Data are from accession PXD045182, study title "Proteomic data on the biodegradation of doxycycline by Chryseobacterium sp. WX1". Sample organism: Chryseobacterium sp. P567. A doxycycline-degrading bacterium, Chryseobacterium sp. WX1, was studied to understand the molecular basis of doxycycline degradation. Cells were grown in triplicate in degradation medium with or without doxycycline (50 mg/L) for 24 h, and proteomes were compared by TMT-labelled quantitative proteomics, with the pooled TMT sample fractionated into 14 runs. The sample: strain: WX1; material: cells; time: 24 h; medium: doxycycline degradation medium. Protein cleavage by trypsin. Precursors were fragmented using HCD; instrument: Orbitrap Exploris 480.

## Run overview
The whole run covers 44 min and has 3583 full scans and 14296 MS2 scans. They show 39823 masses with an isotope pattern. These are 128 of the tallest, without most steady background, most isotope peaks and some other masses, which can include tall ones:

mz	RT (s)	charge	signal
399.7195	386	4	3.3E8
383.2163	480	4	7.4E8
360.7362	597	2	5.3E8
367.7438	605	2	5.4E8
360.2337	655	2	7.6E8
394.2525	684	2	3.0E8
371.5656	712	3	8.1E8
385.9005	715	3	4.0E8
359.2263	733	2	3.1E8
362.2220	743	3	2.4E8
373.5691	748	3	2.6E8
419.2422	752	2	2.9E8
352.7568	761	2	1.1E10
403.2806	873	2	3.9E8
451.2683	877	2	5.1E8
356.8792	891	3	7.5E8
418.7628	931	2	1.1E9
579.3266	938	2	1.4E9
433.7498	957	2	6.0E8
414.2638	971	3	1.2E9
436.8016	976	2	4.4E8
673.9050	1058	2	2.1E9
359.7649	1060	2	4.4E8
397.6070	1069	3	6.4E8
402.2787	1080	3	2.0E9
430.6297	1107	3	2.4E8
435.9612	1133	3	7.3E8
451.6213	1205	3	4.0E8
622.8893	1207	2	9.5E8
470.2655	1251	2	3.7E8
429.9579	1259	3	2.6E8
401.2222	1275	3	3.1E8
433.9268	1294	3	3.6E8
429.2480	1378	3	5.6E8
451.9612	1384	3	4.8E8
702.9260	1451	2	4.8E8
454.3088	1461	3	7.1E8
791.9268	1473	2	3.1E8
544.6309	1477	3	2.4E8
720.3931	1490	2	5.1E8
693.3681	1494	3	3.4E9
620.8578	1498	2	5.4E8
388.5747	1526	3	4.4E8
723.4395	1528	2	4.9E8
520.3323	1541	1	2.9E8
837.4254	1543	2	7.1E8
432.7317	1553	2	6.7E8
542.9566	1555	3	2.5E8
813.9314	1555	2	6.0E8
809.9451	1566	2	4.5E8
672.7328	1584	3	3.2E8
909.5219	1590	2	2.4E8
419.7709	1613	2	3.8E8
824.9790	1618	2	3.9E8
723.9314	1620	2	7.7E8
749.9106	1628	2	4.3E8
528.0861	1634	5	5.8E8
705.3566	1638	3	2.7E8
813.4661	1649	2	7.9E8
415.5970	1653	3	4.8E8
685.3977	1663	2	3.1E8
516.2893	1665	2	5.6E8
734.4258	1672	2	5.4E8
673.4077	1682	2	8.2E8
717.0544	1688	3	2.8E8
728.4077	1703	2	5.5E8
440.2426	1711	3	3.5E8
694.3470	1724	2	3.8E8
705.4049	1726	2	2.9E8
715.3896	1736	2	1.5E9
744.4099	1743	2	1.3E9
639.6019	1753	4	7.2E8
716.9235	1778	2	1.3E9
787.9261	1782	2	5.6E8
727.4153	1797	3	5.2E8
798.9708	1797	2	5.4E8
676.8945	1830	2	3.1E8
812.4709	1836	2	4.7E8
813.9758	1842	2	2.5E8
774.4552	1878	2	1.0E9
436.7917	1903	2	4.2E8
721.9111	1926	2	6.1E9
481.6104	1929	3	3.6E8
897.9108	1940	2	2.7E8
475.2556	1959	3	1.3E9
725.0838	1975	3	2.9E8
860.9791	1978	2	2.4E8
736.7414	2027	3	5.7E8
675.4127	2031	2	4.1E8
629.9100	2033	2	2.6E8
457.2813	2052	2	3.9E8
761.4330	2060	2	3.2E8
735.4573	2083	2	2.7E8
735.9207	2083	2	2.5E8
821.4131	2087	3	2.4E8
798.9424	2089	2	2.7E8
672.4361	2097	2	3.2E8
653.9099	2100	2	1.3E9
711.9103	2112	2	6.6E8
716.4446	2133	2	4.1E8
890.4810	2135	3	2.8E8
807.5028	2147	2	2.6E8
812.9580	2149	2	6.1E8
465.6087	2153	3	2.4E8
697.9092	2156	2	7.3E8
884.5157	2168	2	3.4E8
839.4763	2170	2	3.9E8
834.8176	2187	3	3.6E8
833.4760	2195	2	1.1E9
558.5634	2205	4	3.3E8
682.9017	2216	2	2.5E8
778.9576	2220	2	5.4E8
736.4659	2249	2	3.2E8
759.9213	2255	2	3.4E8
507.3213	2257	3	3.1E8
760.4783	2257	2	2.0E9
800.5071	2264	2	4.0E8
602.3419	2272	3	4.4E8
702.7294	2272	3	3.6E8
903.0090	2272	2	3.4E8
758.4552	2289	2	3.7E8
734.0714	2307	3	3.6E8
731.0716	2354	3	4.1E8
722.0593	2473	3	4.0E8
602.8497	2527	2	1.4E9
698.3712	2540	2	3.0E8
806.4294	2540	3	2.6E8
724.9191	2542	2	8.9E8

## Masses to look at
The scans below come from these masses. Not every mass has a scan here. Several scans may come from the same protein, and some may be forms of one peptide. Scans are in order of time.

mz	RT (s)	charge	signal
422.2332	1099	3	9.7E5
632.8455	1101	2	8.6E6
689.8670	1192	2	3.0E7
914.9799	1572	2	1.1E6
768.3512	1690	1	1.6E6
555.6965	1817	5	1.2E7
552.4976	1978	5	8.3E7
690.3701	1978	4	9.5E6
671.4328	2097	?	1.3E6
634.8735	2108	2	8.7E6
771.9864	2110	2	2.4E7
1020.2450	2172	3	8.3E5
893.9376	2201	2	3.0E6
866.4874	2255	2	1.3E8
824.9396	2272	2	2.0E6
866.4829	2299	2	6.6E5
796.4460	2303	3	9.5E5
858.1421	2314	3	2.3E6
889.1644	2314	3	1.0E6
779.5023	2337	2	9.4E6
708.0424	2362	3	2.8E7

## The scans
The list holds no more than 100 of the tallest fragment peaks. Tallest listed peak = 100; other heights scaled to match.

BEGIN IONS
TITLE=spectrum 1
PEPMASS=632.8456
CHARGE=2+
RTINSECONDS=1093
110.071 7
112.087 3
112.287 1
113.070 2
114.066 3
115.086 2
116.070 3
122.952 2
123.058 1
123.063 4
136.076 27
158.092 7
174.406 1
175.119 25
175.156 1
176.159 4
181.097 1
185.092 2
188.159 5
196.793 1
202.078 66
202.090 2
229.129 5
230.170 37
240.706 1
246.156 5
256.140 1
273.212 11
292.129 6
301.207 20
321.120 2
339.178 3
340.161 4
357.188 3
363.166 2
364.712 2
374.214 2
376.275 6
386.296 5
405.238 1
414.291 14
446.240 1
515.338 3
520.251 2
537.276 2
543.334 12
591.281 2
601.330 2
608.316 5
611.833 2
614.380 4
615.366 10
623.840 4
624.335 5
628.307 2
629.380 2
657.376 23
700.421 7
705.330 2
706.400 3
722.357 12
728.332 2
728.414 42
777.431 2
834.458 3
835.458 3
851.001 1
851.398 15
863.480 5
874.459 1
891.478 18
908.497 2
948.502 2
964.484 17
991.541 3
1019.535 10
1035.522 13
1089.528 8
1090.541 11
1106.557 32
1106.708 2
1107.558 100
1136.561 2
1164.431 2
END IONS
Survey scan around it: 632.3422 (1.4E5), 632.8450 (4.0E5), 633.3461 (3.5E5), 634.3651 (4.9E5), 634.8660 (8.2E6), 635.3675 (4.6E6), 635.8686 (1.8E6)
Ranked matches:
  [TMT6plex]-AIENAYQAR 0.99
Annotated peaks:
175.119: y1
246.156: y2
374.214: y3
537.276: y4
608.316: y5
722.357: y6
851.398: y7
964.484: y8
301.207: b1
414.291: b2
543.334: b3
657.376: b4
728.414: b5
891.478: b6
1019.535: b7
158.092: y1-NH3
229.129: y2-NH3
357.188: y3-NH3
520.251: y4-NH3
705.330: y6-NH3
273.212: a1
386.296: a2
515.338: a3
629.380: a4
700.421: a5
863.480: a6
991.541: a7
623.840: parent-H2O^2
624.335: parent-NH3^2
292.129: int YQ
363.166: int AYQ
112.087: immonium R-NH3
136.076: immonium Y
230.170: cleaved tag

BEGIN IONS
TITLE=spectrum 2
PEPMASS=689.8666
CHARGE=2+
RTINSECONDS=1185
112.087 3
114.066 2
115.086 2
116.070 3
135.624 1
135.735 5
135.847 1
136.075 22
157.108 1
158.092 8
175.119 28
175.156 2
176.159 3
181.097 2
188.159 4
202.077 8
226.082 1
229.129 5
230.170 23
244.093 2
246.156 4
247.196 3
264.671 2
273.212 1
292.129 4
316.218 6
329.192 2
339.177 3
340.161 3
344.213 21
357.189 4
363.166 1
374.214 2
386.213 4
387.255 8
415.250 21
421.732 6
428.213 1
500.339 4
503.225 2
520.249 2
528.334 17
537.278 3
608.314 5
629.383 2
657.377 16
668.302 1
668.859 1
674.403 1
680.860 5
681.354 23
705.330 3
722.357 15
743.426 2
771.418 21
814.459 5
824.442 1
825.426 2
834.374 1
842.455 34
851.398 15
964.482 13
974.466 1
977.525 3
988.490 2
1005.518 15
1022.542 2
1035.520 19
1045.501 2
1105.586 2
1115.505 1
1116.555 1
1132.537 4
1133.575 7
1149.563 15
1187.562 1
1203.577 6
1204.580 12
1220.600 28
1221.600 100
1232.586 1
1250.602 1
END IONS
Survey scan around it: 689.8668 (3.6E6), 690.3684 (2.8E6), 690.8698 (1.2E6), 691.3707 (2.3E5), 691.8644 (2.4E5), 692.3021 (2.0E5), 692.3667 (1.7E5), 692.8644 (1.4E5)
Compared with scan 1, the neutral mass is about 114.04 Da heavier. Recurring here: that scan's y1, y2, y3, y4, y5, y6, y7 and y8. Shifted by that mass: that scan's b1 to 415.250 (b2 here), b2 to 528.334 (b3 here), b3 to 657.377 (b4 here), b4 to 771.418 (b5 here), b5 to 842.455 (b6 here).
Ranked matches:
  [TMT6plex]-NAIENAYQAR 0.99
Annotated peaks:
175.119: y1
246.156: y2
374.214: y3
537.278: y4
608.314: y5
722.357: y6
851.398: y7
964.482: y8
1035.520: y9
344.213: b1
415.250: b2
528.334: b3
657.377: b4
771.418: b5
842.455: b6
1005.518: b7
1133.575: b8
157.108: y1-H2O
158.092: y1-NH3
229.129: y2-NH3
357.189: y3-NH3
520.249: y4-NH3
705.330: y6-NH3
834.374: y7-NH3
824.442: b6-H2O
825.426: b6-NH3
988.490: b7-NH3
1116.555: b8-NH3
316.218: a1
387.255: a2
500.339: a3
629.383: a4
743.426: a5
814.459: a6
977.525: a7
1105.586: a8
680.860: parent-H2O^2
681.354: parent-NH3^2
226.082: int EN-H2O
244.093: int EN
292.129: int YQ
363.166: int AYQ
428.213: int AIEN
112.087: immonium R-NH3
136.075: immonium Y
230.170: cleaved tag

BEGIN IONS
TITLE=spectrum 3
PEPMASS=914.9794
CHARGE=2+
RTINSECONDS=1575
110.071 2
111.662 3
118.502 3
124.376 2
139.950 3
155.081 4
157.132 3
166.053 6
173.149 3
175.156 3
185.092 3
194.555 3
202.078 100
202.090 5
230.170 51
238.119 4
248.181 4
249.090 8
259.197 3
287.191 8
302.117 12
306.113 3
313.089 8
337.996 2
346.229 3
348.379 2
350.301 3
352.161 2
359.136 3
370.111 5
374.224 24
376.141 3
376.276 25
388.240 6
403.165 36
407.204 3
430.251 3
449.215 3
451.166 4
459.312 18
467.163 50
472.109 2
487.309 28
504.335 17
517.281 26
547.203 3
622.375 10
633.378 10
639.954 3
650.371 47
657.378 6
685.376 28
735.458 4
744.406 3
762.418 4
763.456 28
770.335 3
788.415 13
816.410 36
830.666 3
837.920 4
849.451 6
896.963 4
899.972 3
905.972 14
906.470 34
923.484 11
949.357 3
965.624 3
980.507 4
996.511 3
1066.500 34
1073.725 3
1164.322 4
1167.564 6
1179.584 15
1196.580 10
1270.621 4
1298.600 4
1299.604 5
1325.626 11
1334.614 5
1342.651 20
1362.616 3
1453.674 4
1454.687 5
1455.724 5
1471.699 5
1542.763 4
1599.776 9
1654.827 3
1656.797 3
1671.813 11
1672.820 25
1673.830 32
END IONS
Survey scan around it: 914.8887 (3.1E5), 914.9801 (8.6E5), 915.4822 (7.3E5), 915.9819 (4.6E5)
Ranked matches:
  [TMT6plex]-GSIYIC[Carbamidomethyl]GSEEQK[TMT6plex] 0.99
Annotated peaks:
376.276: y1
504.335: y2
633.378: y3
762.418: y4
849.451: y5
906.470: y6
1066.500: y7
1179.584: y8
1342.651: y9
1455.724: y10
1542.763: y11
287.191: b1
374.224: b2
487.309: b3
650.371: b4
763.456: b5
923.484: b6
980.507: b7
1196.580: b9
1325.626: b10
1453.674: b11
744.406: y4-H2O
259.197: a1
346.229: a2
459.312: a3
622.375: a4
735.458: a5
905.972: parent-H2O^2
230.170: cleaved tag
1454.687: b11 iso1

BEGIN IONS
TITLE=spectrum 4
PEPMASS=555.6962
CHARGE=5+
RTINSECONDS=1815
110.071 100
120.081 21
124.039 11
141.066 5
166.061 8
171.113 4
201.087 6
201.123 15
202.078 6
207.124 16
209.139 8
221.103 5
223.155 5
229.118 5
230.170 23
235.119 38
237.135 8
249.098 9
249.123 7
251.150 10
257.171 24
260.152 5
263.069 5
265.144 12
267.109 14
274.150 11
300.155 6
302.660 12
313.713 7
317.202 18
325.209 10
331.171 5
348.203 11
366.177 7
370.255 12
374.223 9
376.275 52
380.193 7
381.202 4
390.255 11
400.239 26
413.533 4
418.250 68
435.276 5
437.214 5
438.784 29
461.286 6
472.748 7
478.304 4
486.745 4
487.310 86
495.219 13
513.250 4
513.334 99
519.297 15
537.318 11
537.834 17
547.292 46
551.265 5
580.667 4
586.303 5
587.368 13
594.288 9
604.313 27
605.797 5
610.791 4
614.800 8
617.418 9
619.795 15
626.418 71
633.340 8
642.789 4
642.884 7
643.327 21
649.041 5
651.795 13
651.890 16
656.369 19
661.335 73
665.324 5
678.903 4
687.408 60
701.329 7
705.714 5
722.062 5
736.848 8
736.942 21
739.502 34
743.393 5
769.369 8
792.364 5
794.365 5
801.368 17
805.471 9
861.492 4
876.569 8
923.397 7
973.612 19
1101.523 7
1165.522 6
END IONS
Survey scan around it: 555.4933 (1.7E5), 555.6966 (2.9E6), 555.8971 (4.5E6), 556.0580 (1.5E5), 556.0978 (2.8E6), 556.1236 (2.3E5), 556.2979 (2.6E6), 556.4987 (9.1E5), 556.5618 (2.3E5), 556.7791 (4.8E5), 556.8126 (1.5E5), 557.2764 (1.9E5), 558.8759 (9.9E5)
Ranked matches:
  [TMT6plex]-STEGGM[Oxidation]DIEHVAEVTPHLIHK[TMT6plex] 0.99
Annotated peaks:
376.275: y1
513.334: y2
257.171: y2^2
626.418: y3
313.713: y3^2
739.502: y4
370.255: y4^2
876.569: y5
438.784: y5^2
973.612: y6
487.310: y6^2
325.209: y6^3
537.834: y7^2
587.368: y8^2
651.890: y9^2
687.408: y10^2
736.942: y11^2
805.471: y12^2
537.318: y12^3
656.369: y15^3
743.393: y18^3
317.202: b1
418.250: b2
547.292: b3
604.313: b4
661.335: b5
923.397: b7
1165.522: b9
651.795: b10^2
701.329: b11^2
736.848: b12^2
801.368: b13^2
642.884: y9-H2O^2
400.239: b2-H2O
586.303: b4-H2O
643.327: b5-H2O
1101.523: b9-CH4SO
642.789: b10-H2O^2
792.364: b13-H2O^2
390.255: a2
519.297: a3
633.340: a5
171.113: int VA
201.087: int AE
201.123: int VT
207.124: int PH-CO
209.139: int HV-CO
223.155: int HL-CO
229.118: int DI
235.119: int PH
237.135: int HV
249.098: int EH-H2O
251.150: int HL
263.069: int M[Oxidation]D
267.109: int EH
300.155: int VAE
348.203: int PHL
366.177: int EHV
380.193: int IEH
437.214: int EHVA
461.286: int PHLI
495.219: int DIEH
110.071: immonium H
230.170: cleaved tag

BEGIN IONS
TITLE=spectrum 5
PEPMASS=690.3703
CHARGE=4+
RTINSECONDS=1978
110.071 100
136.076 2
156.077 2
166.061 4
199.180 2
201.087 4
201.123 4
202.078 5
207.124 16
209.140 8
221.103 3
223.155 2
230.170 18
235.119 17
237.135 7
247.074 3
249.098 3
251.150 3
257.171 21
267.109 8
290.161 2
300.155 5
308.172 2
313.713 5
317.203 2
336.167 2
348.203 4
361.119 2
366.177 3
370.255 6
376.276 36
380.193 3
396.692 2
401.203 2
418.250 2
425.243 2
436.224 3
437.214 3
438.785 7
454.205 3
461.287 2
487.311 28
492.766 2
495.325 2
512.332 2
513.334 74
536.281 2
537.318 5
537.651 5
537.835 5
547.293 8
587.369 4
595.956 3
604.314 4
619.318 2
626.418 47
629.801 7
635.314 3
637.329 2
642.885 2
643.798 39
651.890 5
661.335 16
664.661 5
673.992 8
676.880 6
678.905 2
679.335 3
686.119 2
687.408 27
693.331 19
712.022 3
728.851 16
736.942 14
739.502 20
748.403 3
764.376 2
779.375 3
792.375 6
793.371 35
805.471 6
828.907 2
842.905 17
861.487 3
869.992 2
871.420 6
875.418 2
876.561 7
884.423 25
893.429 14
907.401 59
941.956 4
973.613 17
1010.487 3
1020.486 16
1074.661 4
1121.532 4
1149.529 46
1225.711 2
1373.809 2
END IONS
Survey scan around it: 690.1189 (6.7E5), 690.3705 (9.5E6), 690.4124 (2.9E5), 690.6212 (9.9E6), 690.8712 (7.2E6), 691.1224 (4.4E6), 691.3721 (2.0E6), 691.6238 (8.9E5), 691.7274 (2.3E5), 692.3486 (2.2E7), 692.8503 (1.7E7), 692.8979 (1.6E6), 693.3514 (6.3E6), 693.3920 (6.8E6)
Relative to scan 4, this peptide measures about 15.99 Da lighter. Recurring here: that scan's y6^2, y7^2, y8^2, y9^2, y10^2, y11^2, y12^2 and y12^3. Moved by the same mass, divided by the ion's charge: that scan's b7 to 907.401, b9 to 1149.529, b10^2 to 643.798, b11^2 to 693.331, b12^2 to 728.851.
Ranked matches:
  [TMT6plex]-STEGGMDIEHVAEVTPHLIHK[TMT6plex] 0.99
Annotated peaks:
376.276: y1
513.334: y2
257.171: y2^2
626.418: y3
313.713: y3^2
739.502: y4
370.255: y4^2
876.561: y5
438.785: y5^2
973.613: y6
487.311: y6^2
1074.661: y7
537.835: y7^2
587.369: y8^2
651.890: y9^2
1373.809: y10
687.408: y10^2
736.942: y11^2
805.471: y12^2
537.318: y12^3
869.992: y13^2
317.203: b1
418.250: b2
547.293: b3
604.314: b4
661.335: b5
792.375: b6
907.401: b7
1020.486: b8
1149.529: b9
643.798: b10^2
693.331: b11^2
728.851: b12^2
793.371: b13^2
842.905: b14^2
893.429: b15^2
941.956: b16^2
1010.487: b17^2
673.992: b17^3
495.325: y2-H2O
642.885: y9-H2O^2
861.487: y13-NH3^2
884.423: b15-H2O^2
764.376: a6
1121.532: a9
686.119: parent-NH3^4
201.087: int AE
201.123: int VT
207.124: int PH-CO
209.140: int HV-CO
223.155: int HL-CO
235.119: int PH
237.135: int HV
247.074: int MD
249.098: int EH-H2O
251.150: int HL
267.109: int EH
300.155: int VAE
308.172: int HVA
336.167: int TPH
348.203: int PHL
361.119: int GGMD
366.177: int EHV
380.193: int IEH
401.203: int AEVT
437.214: int EHVA
461.287: int PHLI
110.071: immonium H
230.170: cleaved tag
537.651: y12^3 iso1

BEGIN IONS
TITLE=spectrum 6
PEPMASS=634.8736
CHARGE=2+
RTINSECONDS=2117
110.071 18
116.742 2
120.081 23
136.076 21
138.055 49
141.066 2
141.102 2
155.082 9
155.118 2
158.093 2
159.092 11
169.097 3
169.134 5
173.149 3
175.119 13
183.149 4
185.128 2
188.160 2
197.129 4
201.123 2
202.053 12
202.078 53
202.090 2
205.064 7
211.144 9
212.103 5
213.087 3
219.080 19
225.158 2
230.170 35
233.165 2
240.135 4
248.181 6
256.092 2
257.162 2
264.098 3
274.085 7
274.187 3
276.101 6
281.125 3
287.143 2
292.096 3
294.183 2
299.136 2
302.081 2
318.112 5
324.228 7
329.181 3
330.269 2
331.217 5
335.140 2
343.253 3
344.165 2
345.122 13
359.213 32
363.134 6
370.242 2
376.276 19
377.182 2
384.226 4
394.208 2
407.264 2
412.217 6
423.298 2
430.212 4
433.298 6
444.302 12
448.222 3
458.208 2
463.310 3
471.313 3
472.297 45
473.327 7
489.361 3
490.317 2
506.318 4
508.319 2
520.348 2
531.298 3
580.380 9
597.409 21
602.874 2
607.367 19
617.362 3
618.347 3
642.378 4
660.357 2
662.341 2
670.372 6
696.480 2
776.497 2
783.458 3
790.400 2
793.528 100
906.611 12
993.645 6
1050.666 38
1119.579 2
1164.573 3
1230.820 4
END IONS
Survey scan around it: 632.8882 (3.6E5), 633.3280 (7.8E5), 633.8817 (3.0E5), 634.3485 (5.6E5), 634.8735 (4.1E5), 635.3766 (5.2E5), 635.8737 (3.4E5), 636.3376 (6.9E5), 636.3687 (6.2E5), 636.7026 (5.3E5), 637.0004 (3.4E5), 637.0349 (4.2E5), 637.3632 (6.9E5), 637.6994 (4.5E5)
Ranked matches:
  AM[Oxidation]GSLPVPLIVR 0.99
Annotated peaks:
175.119: y1
274.187: y2
597.409: y5
696.480: y6
793.528: y7
906.611: y8
993.645: y9
1050.666: y10
219.080: b2
276.101: b3
363.134: b4
158.093: y1-NH3
257.162: y2-NH3
370.242: y3-NH3
580.380: y5-NH3
776.497: y7-NH3
155.082: b2-CH4SO
212.103: b3-CH4SO
299.136: b4-CH4SO
345.122: b4-H2O
412.217: b5-CH4SO
458.208: b5-H2O
335.140: a4
602.874: parent-CH4SO^2
274.085: int M[Oxidation]GS-H2O
292.096: int M[Oxidation]GS
294.183: int PVP
324.228: int PLI
407.264: int LPVP
423.298: int VPLI
520.348: int PVPLI

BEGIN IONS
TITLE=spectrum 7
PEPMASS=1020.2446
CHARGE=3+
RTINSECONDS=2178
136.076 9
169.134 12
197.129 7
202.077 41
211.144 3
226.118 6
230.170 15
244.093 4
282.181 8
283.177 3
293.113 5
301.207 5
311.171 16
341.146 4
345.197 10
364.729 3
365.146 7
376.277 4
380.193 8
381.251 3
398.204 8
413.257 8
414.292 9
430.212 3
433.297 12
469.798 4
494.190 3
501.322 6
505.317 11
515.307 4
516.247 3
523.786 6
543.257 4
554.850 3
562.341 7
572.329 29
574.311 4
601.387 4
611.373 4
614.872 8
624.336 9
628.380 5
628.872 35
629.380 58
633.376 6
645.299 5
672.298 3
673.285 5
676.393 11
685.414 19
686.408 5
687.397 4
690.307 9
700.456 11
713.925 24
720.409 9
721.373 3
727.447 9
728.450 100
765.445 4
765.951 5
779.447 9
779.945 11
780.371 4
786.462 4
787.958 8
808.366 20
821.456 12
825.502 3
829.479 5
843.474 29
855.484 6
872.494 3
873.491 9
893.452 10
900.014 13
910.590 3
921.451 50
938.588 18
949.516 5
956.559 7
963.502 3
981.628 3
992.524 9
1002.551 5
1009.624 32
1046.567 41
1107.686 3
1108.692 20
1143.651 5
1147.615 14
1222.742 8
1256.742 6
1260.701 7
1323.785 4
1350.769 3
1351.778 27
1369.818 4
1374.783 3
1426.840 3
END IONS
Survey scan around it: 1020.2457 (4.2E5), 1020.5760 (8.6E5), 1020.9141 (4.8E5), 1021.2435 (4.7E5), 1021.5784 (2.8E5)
Ranked matches:
  [TMT6plex]-K[TMT6plex]ENAQNIIGMQLITPQTSAEGK[TMT6plex] 0.99
Annotated peaks:
376.277: y1
433.297: y2
562.341: y3
633.376: y4
720.409: y5
821.456: y6
949.516: y7
1046.567: y8
523.786: y8^2
1147.615: y9
574.311: y9^2
1260.701: y10
687.397: y11^2
515.307: b5^2
1143.651: b6
572.329: b6^2
1256.742: b7
628.872: b7^2
1369.818: b8
685.414: b8^2
1426.840: b9
713.925: b9^2
779.447: b10^2
843.474: b11^2
900.014: b12^2
956.559: b13^2
430.212: int IGMQ
230.170: cleaved tag
779.945: b10^2 iso1

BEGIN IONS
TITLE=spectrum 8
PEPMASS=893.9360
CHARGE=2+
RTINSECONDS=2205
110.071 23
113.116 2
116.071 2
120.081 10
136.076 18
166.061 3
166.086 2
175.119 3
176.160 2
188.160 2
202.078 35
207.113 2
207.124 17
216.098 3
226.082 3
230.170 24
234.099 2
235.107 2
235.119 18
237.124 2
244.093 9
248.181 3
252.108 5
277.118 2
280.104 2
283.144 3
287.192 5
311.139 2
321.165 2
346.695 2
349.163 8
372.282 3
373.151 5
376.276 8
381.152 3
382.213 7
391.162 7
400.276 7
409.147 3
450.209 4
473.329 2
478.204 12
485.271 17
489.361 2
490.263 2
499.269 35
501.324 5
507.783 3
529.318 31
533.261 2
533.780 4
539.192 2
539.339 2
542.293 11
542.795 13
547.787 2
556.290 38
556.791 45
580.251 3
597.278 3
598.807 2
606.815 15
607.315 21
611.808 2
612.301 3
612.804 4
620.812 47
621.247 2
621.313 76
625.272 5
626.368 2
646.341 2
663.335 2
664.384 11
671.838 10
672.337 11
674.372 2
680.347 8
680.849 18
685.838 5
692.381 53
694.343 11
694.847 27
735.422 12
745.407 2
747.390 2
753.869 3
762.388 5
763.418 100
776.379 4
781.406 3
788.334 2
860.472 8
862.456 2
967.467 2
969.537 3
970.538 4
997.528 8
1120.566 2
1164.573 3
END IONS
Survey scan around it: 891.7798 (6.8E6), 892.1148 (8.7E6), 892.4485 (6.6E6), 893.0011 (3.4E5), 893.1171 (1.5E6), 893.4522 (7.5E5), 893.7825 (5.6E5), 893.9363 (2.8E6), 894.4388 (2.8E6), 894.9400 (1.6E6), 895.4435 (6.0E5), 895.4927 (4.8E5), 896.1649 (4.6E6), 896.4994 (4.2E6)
Ranked matches:
  [TMT6plex]-GIEYAPHNEFYAF 0.99
Annotated peaks:
166.086: y1
237.124: y2
287.192: b1
400.276: b2
529.318: b3
692.381: b4
763.418: b5
860.472: b6
997.528: b7
499.269: b7^2
556.290: b8^2
620.812: b9^2
694.343: b10^2
674.372: b4-H2O
745.407: b5-H2O
490.263: b7-H2O^2
611.808: b9-H2O^2
612.301: b9-NH3^2
685.838: b10-NH3^2
372.282: a2
501.324: a3
664.384: a4
735.422: a5
969.537: a7
207.113: int YA-CO
207.124: int PH-CO
216.098: int NE-CO
226.082: int NE-H2O
235.107: int YA
235.119: int PH
244.093: int NE
252.108: int HN
277.118: int EF
283.144: int FY-CO
311.139: int FY
349.163: int PHN
373.151: int NEF-H2O
381.152: int HNE
391.162: int NEF
478.204: int PHNE
625.272: int PHNEF
788.334: int PHNEFY
110.071: immonium H
120.081: immonium F
136.076: immonium Y
230.170: cleaved tag
556.791: b8^2 iso1
612.804: b9-NH3^2 iso1

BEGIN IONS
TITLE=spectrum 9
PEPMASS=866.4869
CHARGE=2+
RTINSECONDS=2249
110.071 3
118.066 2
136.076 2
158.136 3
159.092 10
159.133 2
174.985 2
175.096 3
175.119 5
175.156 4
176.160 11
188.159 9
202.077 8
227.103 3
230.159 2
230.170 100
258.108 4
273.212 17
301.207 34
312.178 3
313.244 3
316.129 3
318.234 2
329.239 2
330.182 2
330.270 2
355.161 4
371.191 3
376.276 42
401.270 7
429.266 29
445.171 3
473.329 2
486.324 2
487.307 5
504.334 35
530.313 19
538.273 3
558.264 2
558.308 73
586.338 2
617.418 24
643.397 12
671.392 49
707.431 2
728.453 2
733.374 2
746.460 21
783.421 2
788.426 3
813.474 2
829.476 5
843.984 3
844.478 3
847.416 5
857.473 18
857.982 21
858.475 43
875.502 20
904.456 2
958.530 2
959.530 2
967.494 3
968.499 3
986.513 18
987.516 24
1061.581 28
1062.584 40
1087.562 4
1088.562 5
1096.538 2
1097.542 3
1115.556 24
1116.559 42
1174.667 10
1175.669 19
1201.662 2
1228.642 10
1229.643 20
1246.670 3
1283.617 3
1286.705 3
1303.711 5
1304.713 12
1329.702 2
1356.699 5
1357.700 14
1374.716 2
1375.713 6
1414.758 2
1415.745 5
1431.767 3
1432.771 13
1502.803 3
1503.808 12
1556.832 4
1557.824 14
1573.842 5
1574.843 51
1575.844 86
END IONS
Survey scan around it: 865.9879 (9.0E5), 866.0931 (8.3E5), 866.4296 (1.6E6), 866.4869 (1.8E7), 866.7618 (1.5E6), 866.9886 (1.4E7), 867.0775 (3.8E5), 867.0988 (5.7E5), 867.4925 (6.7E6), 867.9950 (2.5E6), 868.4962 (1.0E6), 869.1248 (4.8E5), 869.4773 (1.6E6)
Ranked matches:
  [TMT6plex]-AQEIWEEIQK[TMT6plex] 0.99
Annotated peaks:
376.276: y1
504.334: y2
617.418: y3
746.460: y4
875.502: y5
1061.581: y6
1174.667: y7
1303.711: y8
1431.767: y9
301.207: b1
429.266: b2
558.308: b3
671.392: b4
857.473: b5
986.513: b6
1115.556: b7
1228.642: b8
1356.699: b9
486.324: y2-H2O
487.307: y2-NH3
728.453: y4-H2O
858.475: y5-NH3
968.499: b6-H2O
1097.542: b7-H2O
273.212: a1
401.270: a2
530.313: a3
643.397: a4
829.476: a5
1087.562: a7
258.108: int QE
316.129: int WE
371.191: int QEI
445.171: int WEE
159.092: immonium W
230.170: cleaved tag

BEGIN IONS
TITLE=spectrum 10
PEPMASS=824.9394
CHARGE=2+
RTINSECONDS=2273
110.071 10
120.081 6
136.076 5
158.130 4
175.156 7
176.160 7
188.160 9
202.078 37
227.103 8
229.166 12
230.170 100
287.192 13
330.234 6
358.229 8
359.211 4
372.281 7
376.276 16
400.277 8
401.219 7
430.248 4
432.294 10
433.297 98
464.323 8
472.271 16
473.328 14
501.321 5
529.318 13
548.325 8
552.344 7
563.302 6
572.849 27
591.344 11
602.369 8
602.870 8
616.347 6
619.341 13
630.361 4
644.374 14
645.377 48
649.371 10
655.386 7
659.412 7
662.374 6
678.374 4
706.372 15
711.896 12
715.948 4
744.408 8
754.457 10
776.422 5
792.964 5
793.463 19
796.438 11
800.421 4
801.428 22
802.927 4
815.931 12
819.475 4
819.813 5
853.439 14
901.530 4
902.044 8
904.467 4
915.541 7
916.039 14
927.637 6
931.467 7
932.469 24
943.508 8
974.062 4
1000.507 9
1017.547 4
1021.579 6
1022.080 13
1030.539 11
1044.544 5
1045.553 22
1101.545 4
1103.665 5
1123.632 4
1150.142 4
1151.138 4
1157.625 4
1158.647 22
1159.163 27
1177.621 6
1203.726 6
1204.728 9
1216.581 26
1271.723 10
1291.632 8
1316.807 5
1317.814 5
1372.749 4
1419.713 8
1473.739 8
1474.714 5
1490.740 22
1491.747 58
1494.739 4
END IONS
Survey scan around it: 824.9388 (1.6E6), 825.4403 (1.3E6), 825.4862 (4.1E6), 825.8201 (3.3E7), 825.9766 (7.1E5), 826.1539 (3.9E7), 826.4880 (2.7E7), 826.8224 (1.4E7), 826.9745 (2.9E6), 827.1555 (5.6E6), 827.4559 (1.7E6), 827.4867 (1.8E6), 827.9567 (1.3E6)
Ranked matches:
  [TMT6plex]-GANFSFFTDGK[TMT6plex] 0.99
Annotated peaks:
376.276: y1
433.297: y2
548.325: y3
649.371: y4
796.438: y5
943.508: y6
1030.539: y7
287.192: b1
358.229: b2
472.271: b3
619.341: b4
706.372: b5
853.439: b6
1000.507: b7
1216.581: b9
330.234: a2
591.344: a4
678.374: a5
815.931: parent-H2O^2
120.081: immonium F
230.170: cleaved tag

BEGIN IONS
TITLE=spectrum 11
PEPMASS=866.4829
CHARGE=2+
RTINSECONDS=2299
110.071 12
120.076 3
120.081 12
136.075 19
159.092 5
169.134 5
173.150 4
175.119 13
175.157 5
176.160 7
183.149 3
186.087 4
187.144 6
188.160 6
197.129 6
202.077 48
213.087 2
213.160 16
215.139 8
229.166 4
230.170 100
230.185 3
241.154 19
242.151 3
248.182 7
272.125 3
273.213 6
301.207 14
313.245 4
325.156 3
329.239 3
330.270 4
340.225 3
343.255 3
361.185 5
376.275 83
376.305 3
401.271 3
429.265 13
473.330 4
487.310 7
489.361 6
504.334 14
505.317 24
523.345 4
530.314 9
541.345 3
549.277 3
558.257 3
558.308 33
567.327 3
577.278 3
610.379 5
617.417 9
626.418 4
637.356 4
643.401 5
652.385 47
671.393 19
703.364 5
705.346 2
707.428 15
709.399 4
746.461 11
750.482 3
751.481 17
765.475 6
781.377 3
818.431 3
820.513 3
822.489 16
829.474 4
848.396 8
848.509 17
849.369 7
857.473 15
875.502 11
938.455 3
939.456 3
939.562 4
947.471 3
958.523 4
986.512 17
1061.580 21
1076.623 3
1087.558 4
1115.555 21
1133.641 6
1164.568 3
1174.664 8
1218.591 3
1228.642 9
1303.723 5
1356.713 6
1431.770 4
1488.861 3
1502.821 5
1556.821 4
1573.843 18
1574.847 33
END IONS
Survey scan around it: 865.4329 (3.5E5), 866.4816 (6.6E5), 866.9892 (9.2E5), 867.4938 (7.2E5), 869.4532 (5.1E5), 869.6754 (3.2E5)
The same precursor as scan 9. Recurring here: scan 9's y1, y2, y3, y4, y5, y6, y7 and y9.
Ranked matches:
  [TMT6plex]-AQEIWEEIQK[TMT6plex] 0.90
Annotated peaks:
376.275: y1
504.334: y2
617.417: y3
746.461: y4
875.502: y5
1061.580: y6
1174.664: y7
1431.770: y9
301.207: b1
429.265: b2
558.308: b3
671.393: b4
857.473: b5
986.512: b6
1115.555: b7
1228.642: b8
487.310: y2-NH3
273.213: a1
401.271: a2
530.314: a3
643.401: a4
829.474: a5
958.523: a6
1087.558: a7
558.257: int EIWE
159.092: immonium W
230.170: cleaved tag

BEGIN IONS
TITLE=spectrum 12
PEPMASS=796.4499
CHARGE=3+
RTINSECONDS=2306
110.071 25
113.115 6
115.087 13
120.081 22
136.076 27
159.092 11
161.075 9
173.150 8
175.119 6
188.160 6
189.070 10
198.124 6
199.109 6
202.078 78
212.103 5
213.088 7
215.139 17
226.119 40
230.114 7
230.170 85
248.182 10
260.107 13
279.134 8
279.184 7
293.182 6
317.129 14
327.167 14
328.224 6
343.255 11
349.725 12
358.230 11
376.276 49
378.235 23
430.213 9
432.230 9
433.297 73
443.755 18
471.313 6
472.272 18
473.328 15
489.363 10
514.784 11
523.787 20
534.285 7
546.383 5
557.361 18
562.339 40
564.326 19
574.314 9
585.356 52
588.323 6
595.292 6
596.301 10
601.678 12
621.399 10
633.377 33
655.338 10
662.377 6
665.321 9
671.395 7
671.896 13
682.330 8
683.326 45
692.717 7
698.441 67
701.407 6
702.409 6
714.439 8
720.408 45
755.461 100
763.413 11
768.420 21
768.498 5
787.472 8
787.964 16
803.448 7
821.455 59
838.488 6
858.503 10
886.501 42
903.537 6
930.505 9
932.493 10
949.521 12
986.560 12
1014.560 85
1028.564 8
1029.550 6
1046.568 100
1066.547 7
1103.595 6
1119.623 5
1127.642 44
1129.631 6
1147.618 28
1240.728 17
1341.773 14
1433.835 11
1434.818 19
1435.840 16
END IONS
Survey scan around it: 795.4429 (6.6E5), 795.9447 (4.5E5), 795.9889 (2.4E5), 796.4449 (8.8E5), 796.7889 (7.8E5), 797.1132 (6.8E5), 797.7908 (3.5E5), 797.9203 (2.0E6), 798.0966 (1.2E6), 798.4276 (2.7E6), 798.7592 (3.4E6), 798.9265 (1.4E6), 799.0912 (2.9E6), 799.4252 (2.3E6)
Compared with scan 7, this peptide measures about 671.38 Da lighter. Recurring here: that scan's y4, y5, y6, y7, y8, y8^2, y9 and y9^2. Moved by the same mass: that scan's b6 to 472.272 (b2 here), b7 to 585.356 (b3 here), b8 to 698.441 (b4 here), b9 to 755.461 (b5 here).
Ranked matches:
  [TMT6plex]-QNIIGMQLITPQTSAEGK[TMT6plex] 0.99
Annotated peaks:
376.276: y1
433.297: y2
562.339: y3
633.377: y4
720.408: y5
821.455: y6
949.521: y7
1046.568: y8
523.787: y8^2
1147.618: y9
574.314: y9^2
358.230: b1
472.272: b2
585.356: b3
698.441: b4
755.461: b5
886.501: b6
1014.560: b7
1127.642: b8
1240.728: b9
1341.773: b10
803.448: y6-H2O
932.493: y7-NH3
1028.564: y8-H2O
1029.550: y8-NH3
514.784: y8-H2O^2
557.361: a3
858.503: a6
986.560: a7
161.075: int GM-CO
189.070: int GM
198.124: int PQ-CO
199.109: int TP
212.103: int QT-H2O
215.139: int IT
226.119: int PQ
230.114: int QT
260.107: int MQ
317.129: int GMQ
327.167: int TPQ
328.224: int LIT
430.213: int IGMQ
230.170: cleaved tag

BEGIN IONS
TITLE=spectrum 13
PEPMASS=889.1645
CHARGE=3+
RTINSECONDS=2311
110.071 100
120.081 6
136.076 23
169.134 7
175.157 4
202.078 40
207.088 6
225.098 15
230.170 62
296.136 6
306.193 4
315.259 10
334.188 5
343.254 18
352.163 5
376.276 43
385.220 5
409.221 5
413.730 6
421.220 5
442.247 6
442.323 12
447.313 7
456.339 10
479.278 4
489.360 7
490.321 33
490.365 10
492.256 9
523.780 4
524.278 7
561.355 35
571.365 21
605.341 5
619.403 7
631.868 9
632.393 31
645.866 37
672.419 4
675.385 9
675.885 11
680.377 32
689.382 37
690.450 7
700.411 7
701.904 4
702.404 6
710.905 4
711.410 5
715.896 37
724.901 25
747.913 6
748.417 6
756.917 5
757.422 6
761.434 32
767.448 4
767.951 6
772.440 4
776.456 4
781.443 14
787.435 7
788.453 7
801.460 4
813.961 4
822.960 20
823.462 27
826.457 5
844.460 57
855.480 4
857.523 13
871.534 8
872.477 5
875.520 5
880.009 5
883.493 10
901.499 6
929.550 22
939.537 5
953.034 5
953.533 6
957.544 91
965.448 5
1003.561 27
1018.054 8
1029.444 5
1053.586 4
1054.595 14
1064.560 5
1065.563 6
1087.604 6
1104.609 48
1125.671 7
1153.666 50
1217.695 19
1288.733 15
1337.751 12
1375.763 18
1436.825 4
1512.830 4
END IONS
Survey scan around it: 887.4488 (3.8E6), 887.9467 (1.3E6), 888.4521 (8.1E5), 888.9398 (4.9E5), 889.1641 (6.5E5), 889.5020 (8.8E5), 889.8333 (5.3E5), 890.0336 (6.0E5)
Ranked matches:
  [TMT6plex]-LIDESGLPVHSAITLEEAANK[TMT6plex] 0.99
Annotated peaks:
376.276: y1
490.321: y2
561.355: y3
632.393: y4
761.434: y5
1003.561: y7
1104.609: y8
1217.695: y9
1288.733: y10
1375.763: y11
1512.830: y12
756.917: y12^2
343.254: b1
456.339: b2
571.365: b3
700.411: b4
787.435: b5
844.460: b6
957.544: b7
1054.595: b8
1153.666: b9
645.866: b10^2
689.382: b11^2
724.901: b12^2
781.443: b13^2
953.034: b16^2
747.913: y12-H2O^2
826.457: b6-H2O
939.537: b7-H2O
680.377: b11-H2O^2
715.896: b12-H2O^2
772.440: b13-H2O^2
822.960: b14-H2O^2
315.259: a1
929.550: a7
1125.671: a9
883.493: parent-NH3^3
207.088: int HS-H2O
225.098: int HS
296.136: int HSA
334.188: int PVH
409.221: int HSAI
421.220: int PVHS
492.256: int PVHSA
605.341: int PVHSAI
110.071: immonium H
230.170: cleaved tag
748.417: y12-H2O^2 iso1
757.422: y12^2 iso1
823.462: b14-H2O^2 iso1
953.533: b16^2 iso1

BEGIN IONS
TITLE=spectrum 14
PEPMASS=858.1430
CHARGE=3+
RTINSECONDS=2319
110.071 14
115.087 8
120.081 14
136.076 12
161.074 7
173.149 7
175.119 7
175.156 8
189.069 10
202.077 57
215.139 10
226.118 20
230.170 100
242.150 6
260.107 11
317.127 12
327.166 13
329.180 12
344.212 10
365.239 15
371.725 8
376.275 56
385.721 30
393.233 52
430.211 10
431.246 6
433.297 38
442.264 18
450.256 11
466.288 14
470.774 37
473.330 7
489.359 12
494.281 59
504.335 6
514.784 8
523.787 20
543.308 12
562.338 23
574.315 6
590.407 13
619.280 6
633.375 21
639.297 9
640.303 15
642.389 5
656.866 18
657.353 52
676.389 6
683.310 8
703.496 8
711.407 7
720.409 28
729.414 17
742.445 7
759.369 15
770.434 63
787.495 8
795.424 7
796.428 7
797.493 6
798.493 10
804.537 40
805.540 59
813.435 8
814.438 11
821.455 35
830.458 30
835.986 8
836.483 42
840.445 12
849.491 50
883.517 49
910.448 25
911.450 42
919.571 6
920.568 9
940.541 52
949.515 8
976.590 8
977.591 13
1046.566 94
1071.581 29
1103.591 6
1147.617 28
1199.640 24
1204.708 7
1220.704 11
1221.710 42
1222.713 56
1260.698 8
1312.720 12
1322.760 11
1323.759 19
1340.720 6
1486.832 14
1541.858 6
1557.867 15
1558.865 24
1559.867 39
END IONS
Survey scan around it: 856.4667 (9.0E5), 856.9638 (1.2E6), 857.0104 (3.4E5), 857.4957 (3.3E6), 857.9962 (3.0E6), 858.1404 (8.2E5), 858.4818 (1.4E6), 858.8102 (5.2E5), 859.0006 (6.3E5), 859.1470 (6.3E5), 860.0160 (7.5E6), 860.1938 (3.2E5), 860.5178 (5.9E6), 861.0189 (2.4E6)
Relative to scan 12, this peptide measures about 185.08 Da heavier. Recurring here: scan 12's y4, y5, y6, y7, y8, y8^2, y9 and y9^2. Shifted by that mass: scan 12's b1 to 543.308 (b3 here), b2 to 657.353 (b4 here), b3 to 770.434 (b5 here), b4 to 883.517 (b6 here), b5 to 940.541 (b7 here).
Ranked matches:
  [TMT6plex]-NAQNIIGMQLITPQTSAEGK[TMT6plex] 0.99
Annotated peaks:
376.275: y1
433.297: y2
562.338: y3
633.375: y4
720.409: y5
821.455: y6
949.515: y7
1046.566: y8
523.787: y8^2
1147.617: y9
574.315: y9^2
1260.698: y10
344.212: b1
543.308: b3
657.353: b4
770.434: b5
883.517: b6
940.541: b7
1071.581: b8
1199.640: b9
1312.720: b10
514.784: y8-H2O^2
742.445: a5
317.127: int GMQ
327.166: int TPQ
430.211: int IGMQ
230.170: cleaved tag

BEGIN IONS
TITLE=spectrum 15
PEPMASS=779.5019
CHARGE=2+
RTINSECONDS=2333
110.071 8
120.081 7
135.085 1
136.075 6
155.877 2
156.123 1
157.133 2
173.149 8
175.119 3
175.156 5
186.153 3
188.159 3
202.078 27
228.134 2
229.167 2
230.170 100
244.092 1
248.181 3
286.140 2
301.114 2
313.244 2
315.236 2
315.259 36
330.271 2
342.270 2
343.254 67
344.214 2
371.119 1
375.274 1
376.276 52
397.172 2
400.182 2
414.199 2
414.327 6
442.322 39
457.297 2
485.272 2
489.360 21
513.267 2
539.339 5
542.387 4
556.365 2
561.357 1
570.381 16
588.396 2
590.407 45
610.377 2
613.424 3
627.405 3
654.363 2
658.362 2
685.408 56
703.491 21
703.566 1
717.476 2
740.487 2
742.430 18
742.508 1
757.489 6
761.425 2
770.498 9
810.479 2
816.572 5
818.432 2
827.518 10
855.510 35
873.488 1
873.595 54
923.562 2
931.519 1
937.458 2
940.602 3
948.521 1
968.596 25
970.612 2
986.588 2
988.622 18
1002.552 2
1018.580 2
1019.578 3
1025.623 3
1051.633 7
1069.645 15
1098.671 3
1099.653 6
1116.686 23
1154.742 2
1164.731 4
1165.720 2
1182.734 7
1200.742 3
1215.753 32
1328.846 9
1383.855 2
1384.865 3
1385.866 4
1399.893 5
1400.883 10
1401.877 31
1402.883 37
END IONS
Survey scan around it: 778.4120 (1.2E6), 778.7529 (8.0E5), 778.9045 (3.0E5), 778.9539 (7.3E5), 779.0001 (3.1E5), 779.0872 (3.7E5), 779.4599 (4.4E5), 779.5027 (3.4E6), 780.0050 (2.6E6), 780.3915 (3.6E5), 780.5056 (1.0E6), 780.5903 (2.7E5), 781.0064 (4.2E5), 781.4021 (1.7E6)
Ranked matches:
  [TMT6plex]-IVQN[Deamidated]GLITLK[TMT6plex] 0.99
Annotated peaks:
376.276: y1
489.360: y2
590.407: y3
703.491: y4
816.572: y5
873.595: y6
988.622: y7
1116.686: y8
1215.753: y9
343.254: b1
442.322: b2
570.381: b3
685.408: b4
742.430: b5
855.510: b6
968.596: b7
1069.645: b8
1182.734: b9
970.612: y7-H2O
1098.671: y8-H2O
1099.653: y8-NH3
1051.633: b8-H2O
315.259: a1
414.327: a2
542.387: a3
827.518: a6
940.602: a7
770.498: parent-H2O^2
228.134: int VQ
244.092: int QN[Deamidated]
286.140: int N[Deamidated]GL
301.114: int QN[Deamidated]G
400.182: int VQN[Deamidated]G
414.199: int QN[Deamidated]GL
230.170: cleaved tag

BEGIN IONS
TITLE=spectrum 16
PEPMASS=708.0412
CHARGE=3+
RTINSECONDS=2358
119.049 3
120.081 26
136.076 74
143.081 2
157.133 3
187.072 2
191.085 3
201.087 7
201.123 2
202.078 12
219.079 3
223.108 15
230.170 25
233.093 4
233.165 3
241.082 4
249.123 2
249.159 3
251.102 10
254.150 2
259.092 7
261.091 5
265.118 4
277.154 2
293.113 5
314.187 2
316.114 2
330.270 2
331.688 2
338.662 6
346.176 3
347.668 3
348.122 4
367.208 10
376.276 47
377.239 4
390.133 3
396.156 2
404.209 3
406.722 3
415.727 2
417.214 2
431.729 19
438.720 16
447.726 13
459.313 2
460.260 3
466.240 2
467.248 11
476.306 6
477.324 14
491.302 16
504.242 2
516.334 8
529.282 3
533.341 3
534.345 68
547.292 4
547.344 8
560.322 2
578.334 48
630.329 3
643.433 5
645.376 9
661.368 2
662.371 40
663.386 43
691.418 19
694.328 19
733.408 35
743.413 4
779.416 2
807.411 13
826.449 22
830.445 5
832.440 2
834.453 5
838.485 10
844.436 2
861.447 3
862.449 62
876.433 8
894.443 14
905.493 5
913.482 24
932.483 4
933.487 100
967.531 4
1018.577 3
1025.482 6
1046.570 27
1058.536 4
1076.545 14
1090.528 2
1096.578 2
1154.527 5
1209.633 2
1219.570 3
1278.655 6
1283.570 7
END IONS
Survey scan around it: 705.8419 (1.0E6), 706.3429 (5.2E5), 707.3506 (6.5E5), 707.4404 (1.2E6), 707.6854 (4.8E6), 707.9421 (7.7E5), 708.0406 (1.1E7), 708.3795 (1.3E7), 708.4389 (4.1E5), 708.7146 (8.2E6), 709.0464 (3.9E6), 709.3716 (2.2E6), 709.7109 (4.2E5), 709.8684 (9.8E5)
Ranked matches:
  [TMT6plex]-FVADAEAIYSYEGTK[TMT6plex] 0.99
Annotated peaks:
376.276: y1
477.324: y2
534.345: y3
663.386: y4
826.449: y5
913.482: y6
1076.545: y7
377.239: b1
476.306: b2
547.344: b3
662.371: b4
733.408: b5
862.449: b6
933.487: b7
1046.570: b8
1209.633: b9
459.313: y2-H2O
516.334: y3-H2O
645.376: y4-H2O
1058.536: y7-H2O
844.436: b6-H2O
1278.655: b10-H2O
834.453: a6
905.493: a7
1018.577: a8
187.072: int AD
201.087: int AE
223.108: int YS-CO
233.093: int YS-H2O
249.159: int IY-CO
251.102: int YS
265.118: int YE-CO
277.154: int IY
293.113: int YE
316.114: int DAE
120.081: immonium F
136.076: immonium Y
230.170: cleaved tag

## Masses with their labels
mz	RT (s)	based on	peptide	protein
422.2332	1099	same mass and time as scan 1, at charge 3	[TMT6plex]-AIENAYQAR	RNA ligase (ATP) (A0A411DPP0)
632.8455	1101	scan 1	[TMT6plex]-AIENAYQAR	RNA ligase (ATP) (A0A411DPP0)
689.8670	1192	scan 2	[TMT6plex]-NAIENAYQAR	RNA ligase (ATP) (A0A411DPP0)
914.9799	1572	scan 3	[TMT6plex]-GSIYIC[Carbamidomethyl]GSEEQK[TMT6plex]	Acyl-CoA dehydrogenase (A0A411DP89)
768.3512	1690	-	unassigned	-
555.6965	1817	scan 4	[TMT6plex]-STEGGM[Oxidation]DIEHVAEVTPHLIHK[TMT6plex]	sucC
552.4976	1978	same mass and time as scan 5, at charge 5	[TMT6plex]-STEGGMDIEHVAEVTPHLIHK[TMT6plex]	sucC
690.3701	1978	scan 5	[TMT6plex]-STEGGMDIEHVAEVTPHLIHK[TMT6plex]	sucC
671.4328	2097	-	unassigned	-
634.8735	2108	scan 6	AM[Oxidation]GSLPVPLIVR	sucC
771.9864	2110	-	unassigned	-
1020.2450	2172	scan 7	[TMT6plex]-K[TMT6plex]ENAQNIIGMQLITPQTSAEGK[TMT6plex]	sucC
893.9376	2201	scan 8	[TMT6plex]-GIEYAPHNEFYAF	a variant or close relative of RNA ligase (ATP) (A0A411DPP0)
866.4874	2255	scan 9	[TMT6plex]-AQEIWEEIQK[TMT6plex]	RNA ligase (ATP) (A0A411DPP0)
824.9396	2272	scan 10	[TMT6plex]-GANFSFFTDGK[TMT6plex]	RNA ligase (ATP) (A0A411DPP0)
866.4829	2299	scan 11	[TMT6plex]-AQEIWEEIQK[TMT6plex]	RNA ligase (ATP) (A0A411DPP0)
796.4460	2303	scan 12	[TMT6plex]-QNIIGMQLITPQTSAEGK[TMT6plex]	sucC
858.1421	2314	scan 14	[TMT6plex]-NAQNIIGMQLITPQTSAEGK[TMT6plex]	sucC
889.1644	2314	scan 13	[TMT6plex]-LIDESGLPVHSAITLEEAANK[TMT6plex]	sucC
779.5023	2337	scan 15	[TMT6plex]-IVQN[Deamidated]GLITLK[TMT6plex]	Acyl-CoA dehydrogenase (A0A411DP89)
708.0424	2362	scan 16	[TMT6plex]-FVADAEAIYSYEGTK[TMT6plex]	Acyl-CoA dehydrogenase (A0A411DP89)

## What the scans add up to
- Scans 1, 2, 8, 9, 10 and 11: 5 peptides of RNA ligase (ATP) (EU348_14590, A0A411DPP0, Chryseobacterium indologenes) or of its close relatives.
- Scans 3, 15 and 16: 3 peptides of Acyl-CoA dehydrogenase (EU348_13355, A0A411DP89, Chryseobacterium indologenes). These scans cover residues 167-178, 275-284 and 420-434 of its 452 residues.
- Scans 4, 5, 6, 7, 12, 13 and 14: 6 peptides of Succinate--CoA ligase [ADP-forming] subunit beta (sucC, A0A411DKH7, Chryseobacterium indologenes). These scans cover residues 74-95, 135-155, 347-358 and 370-390 of its 396 residues.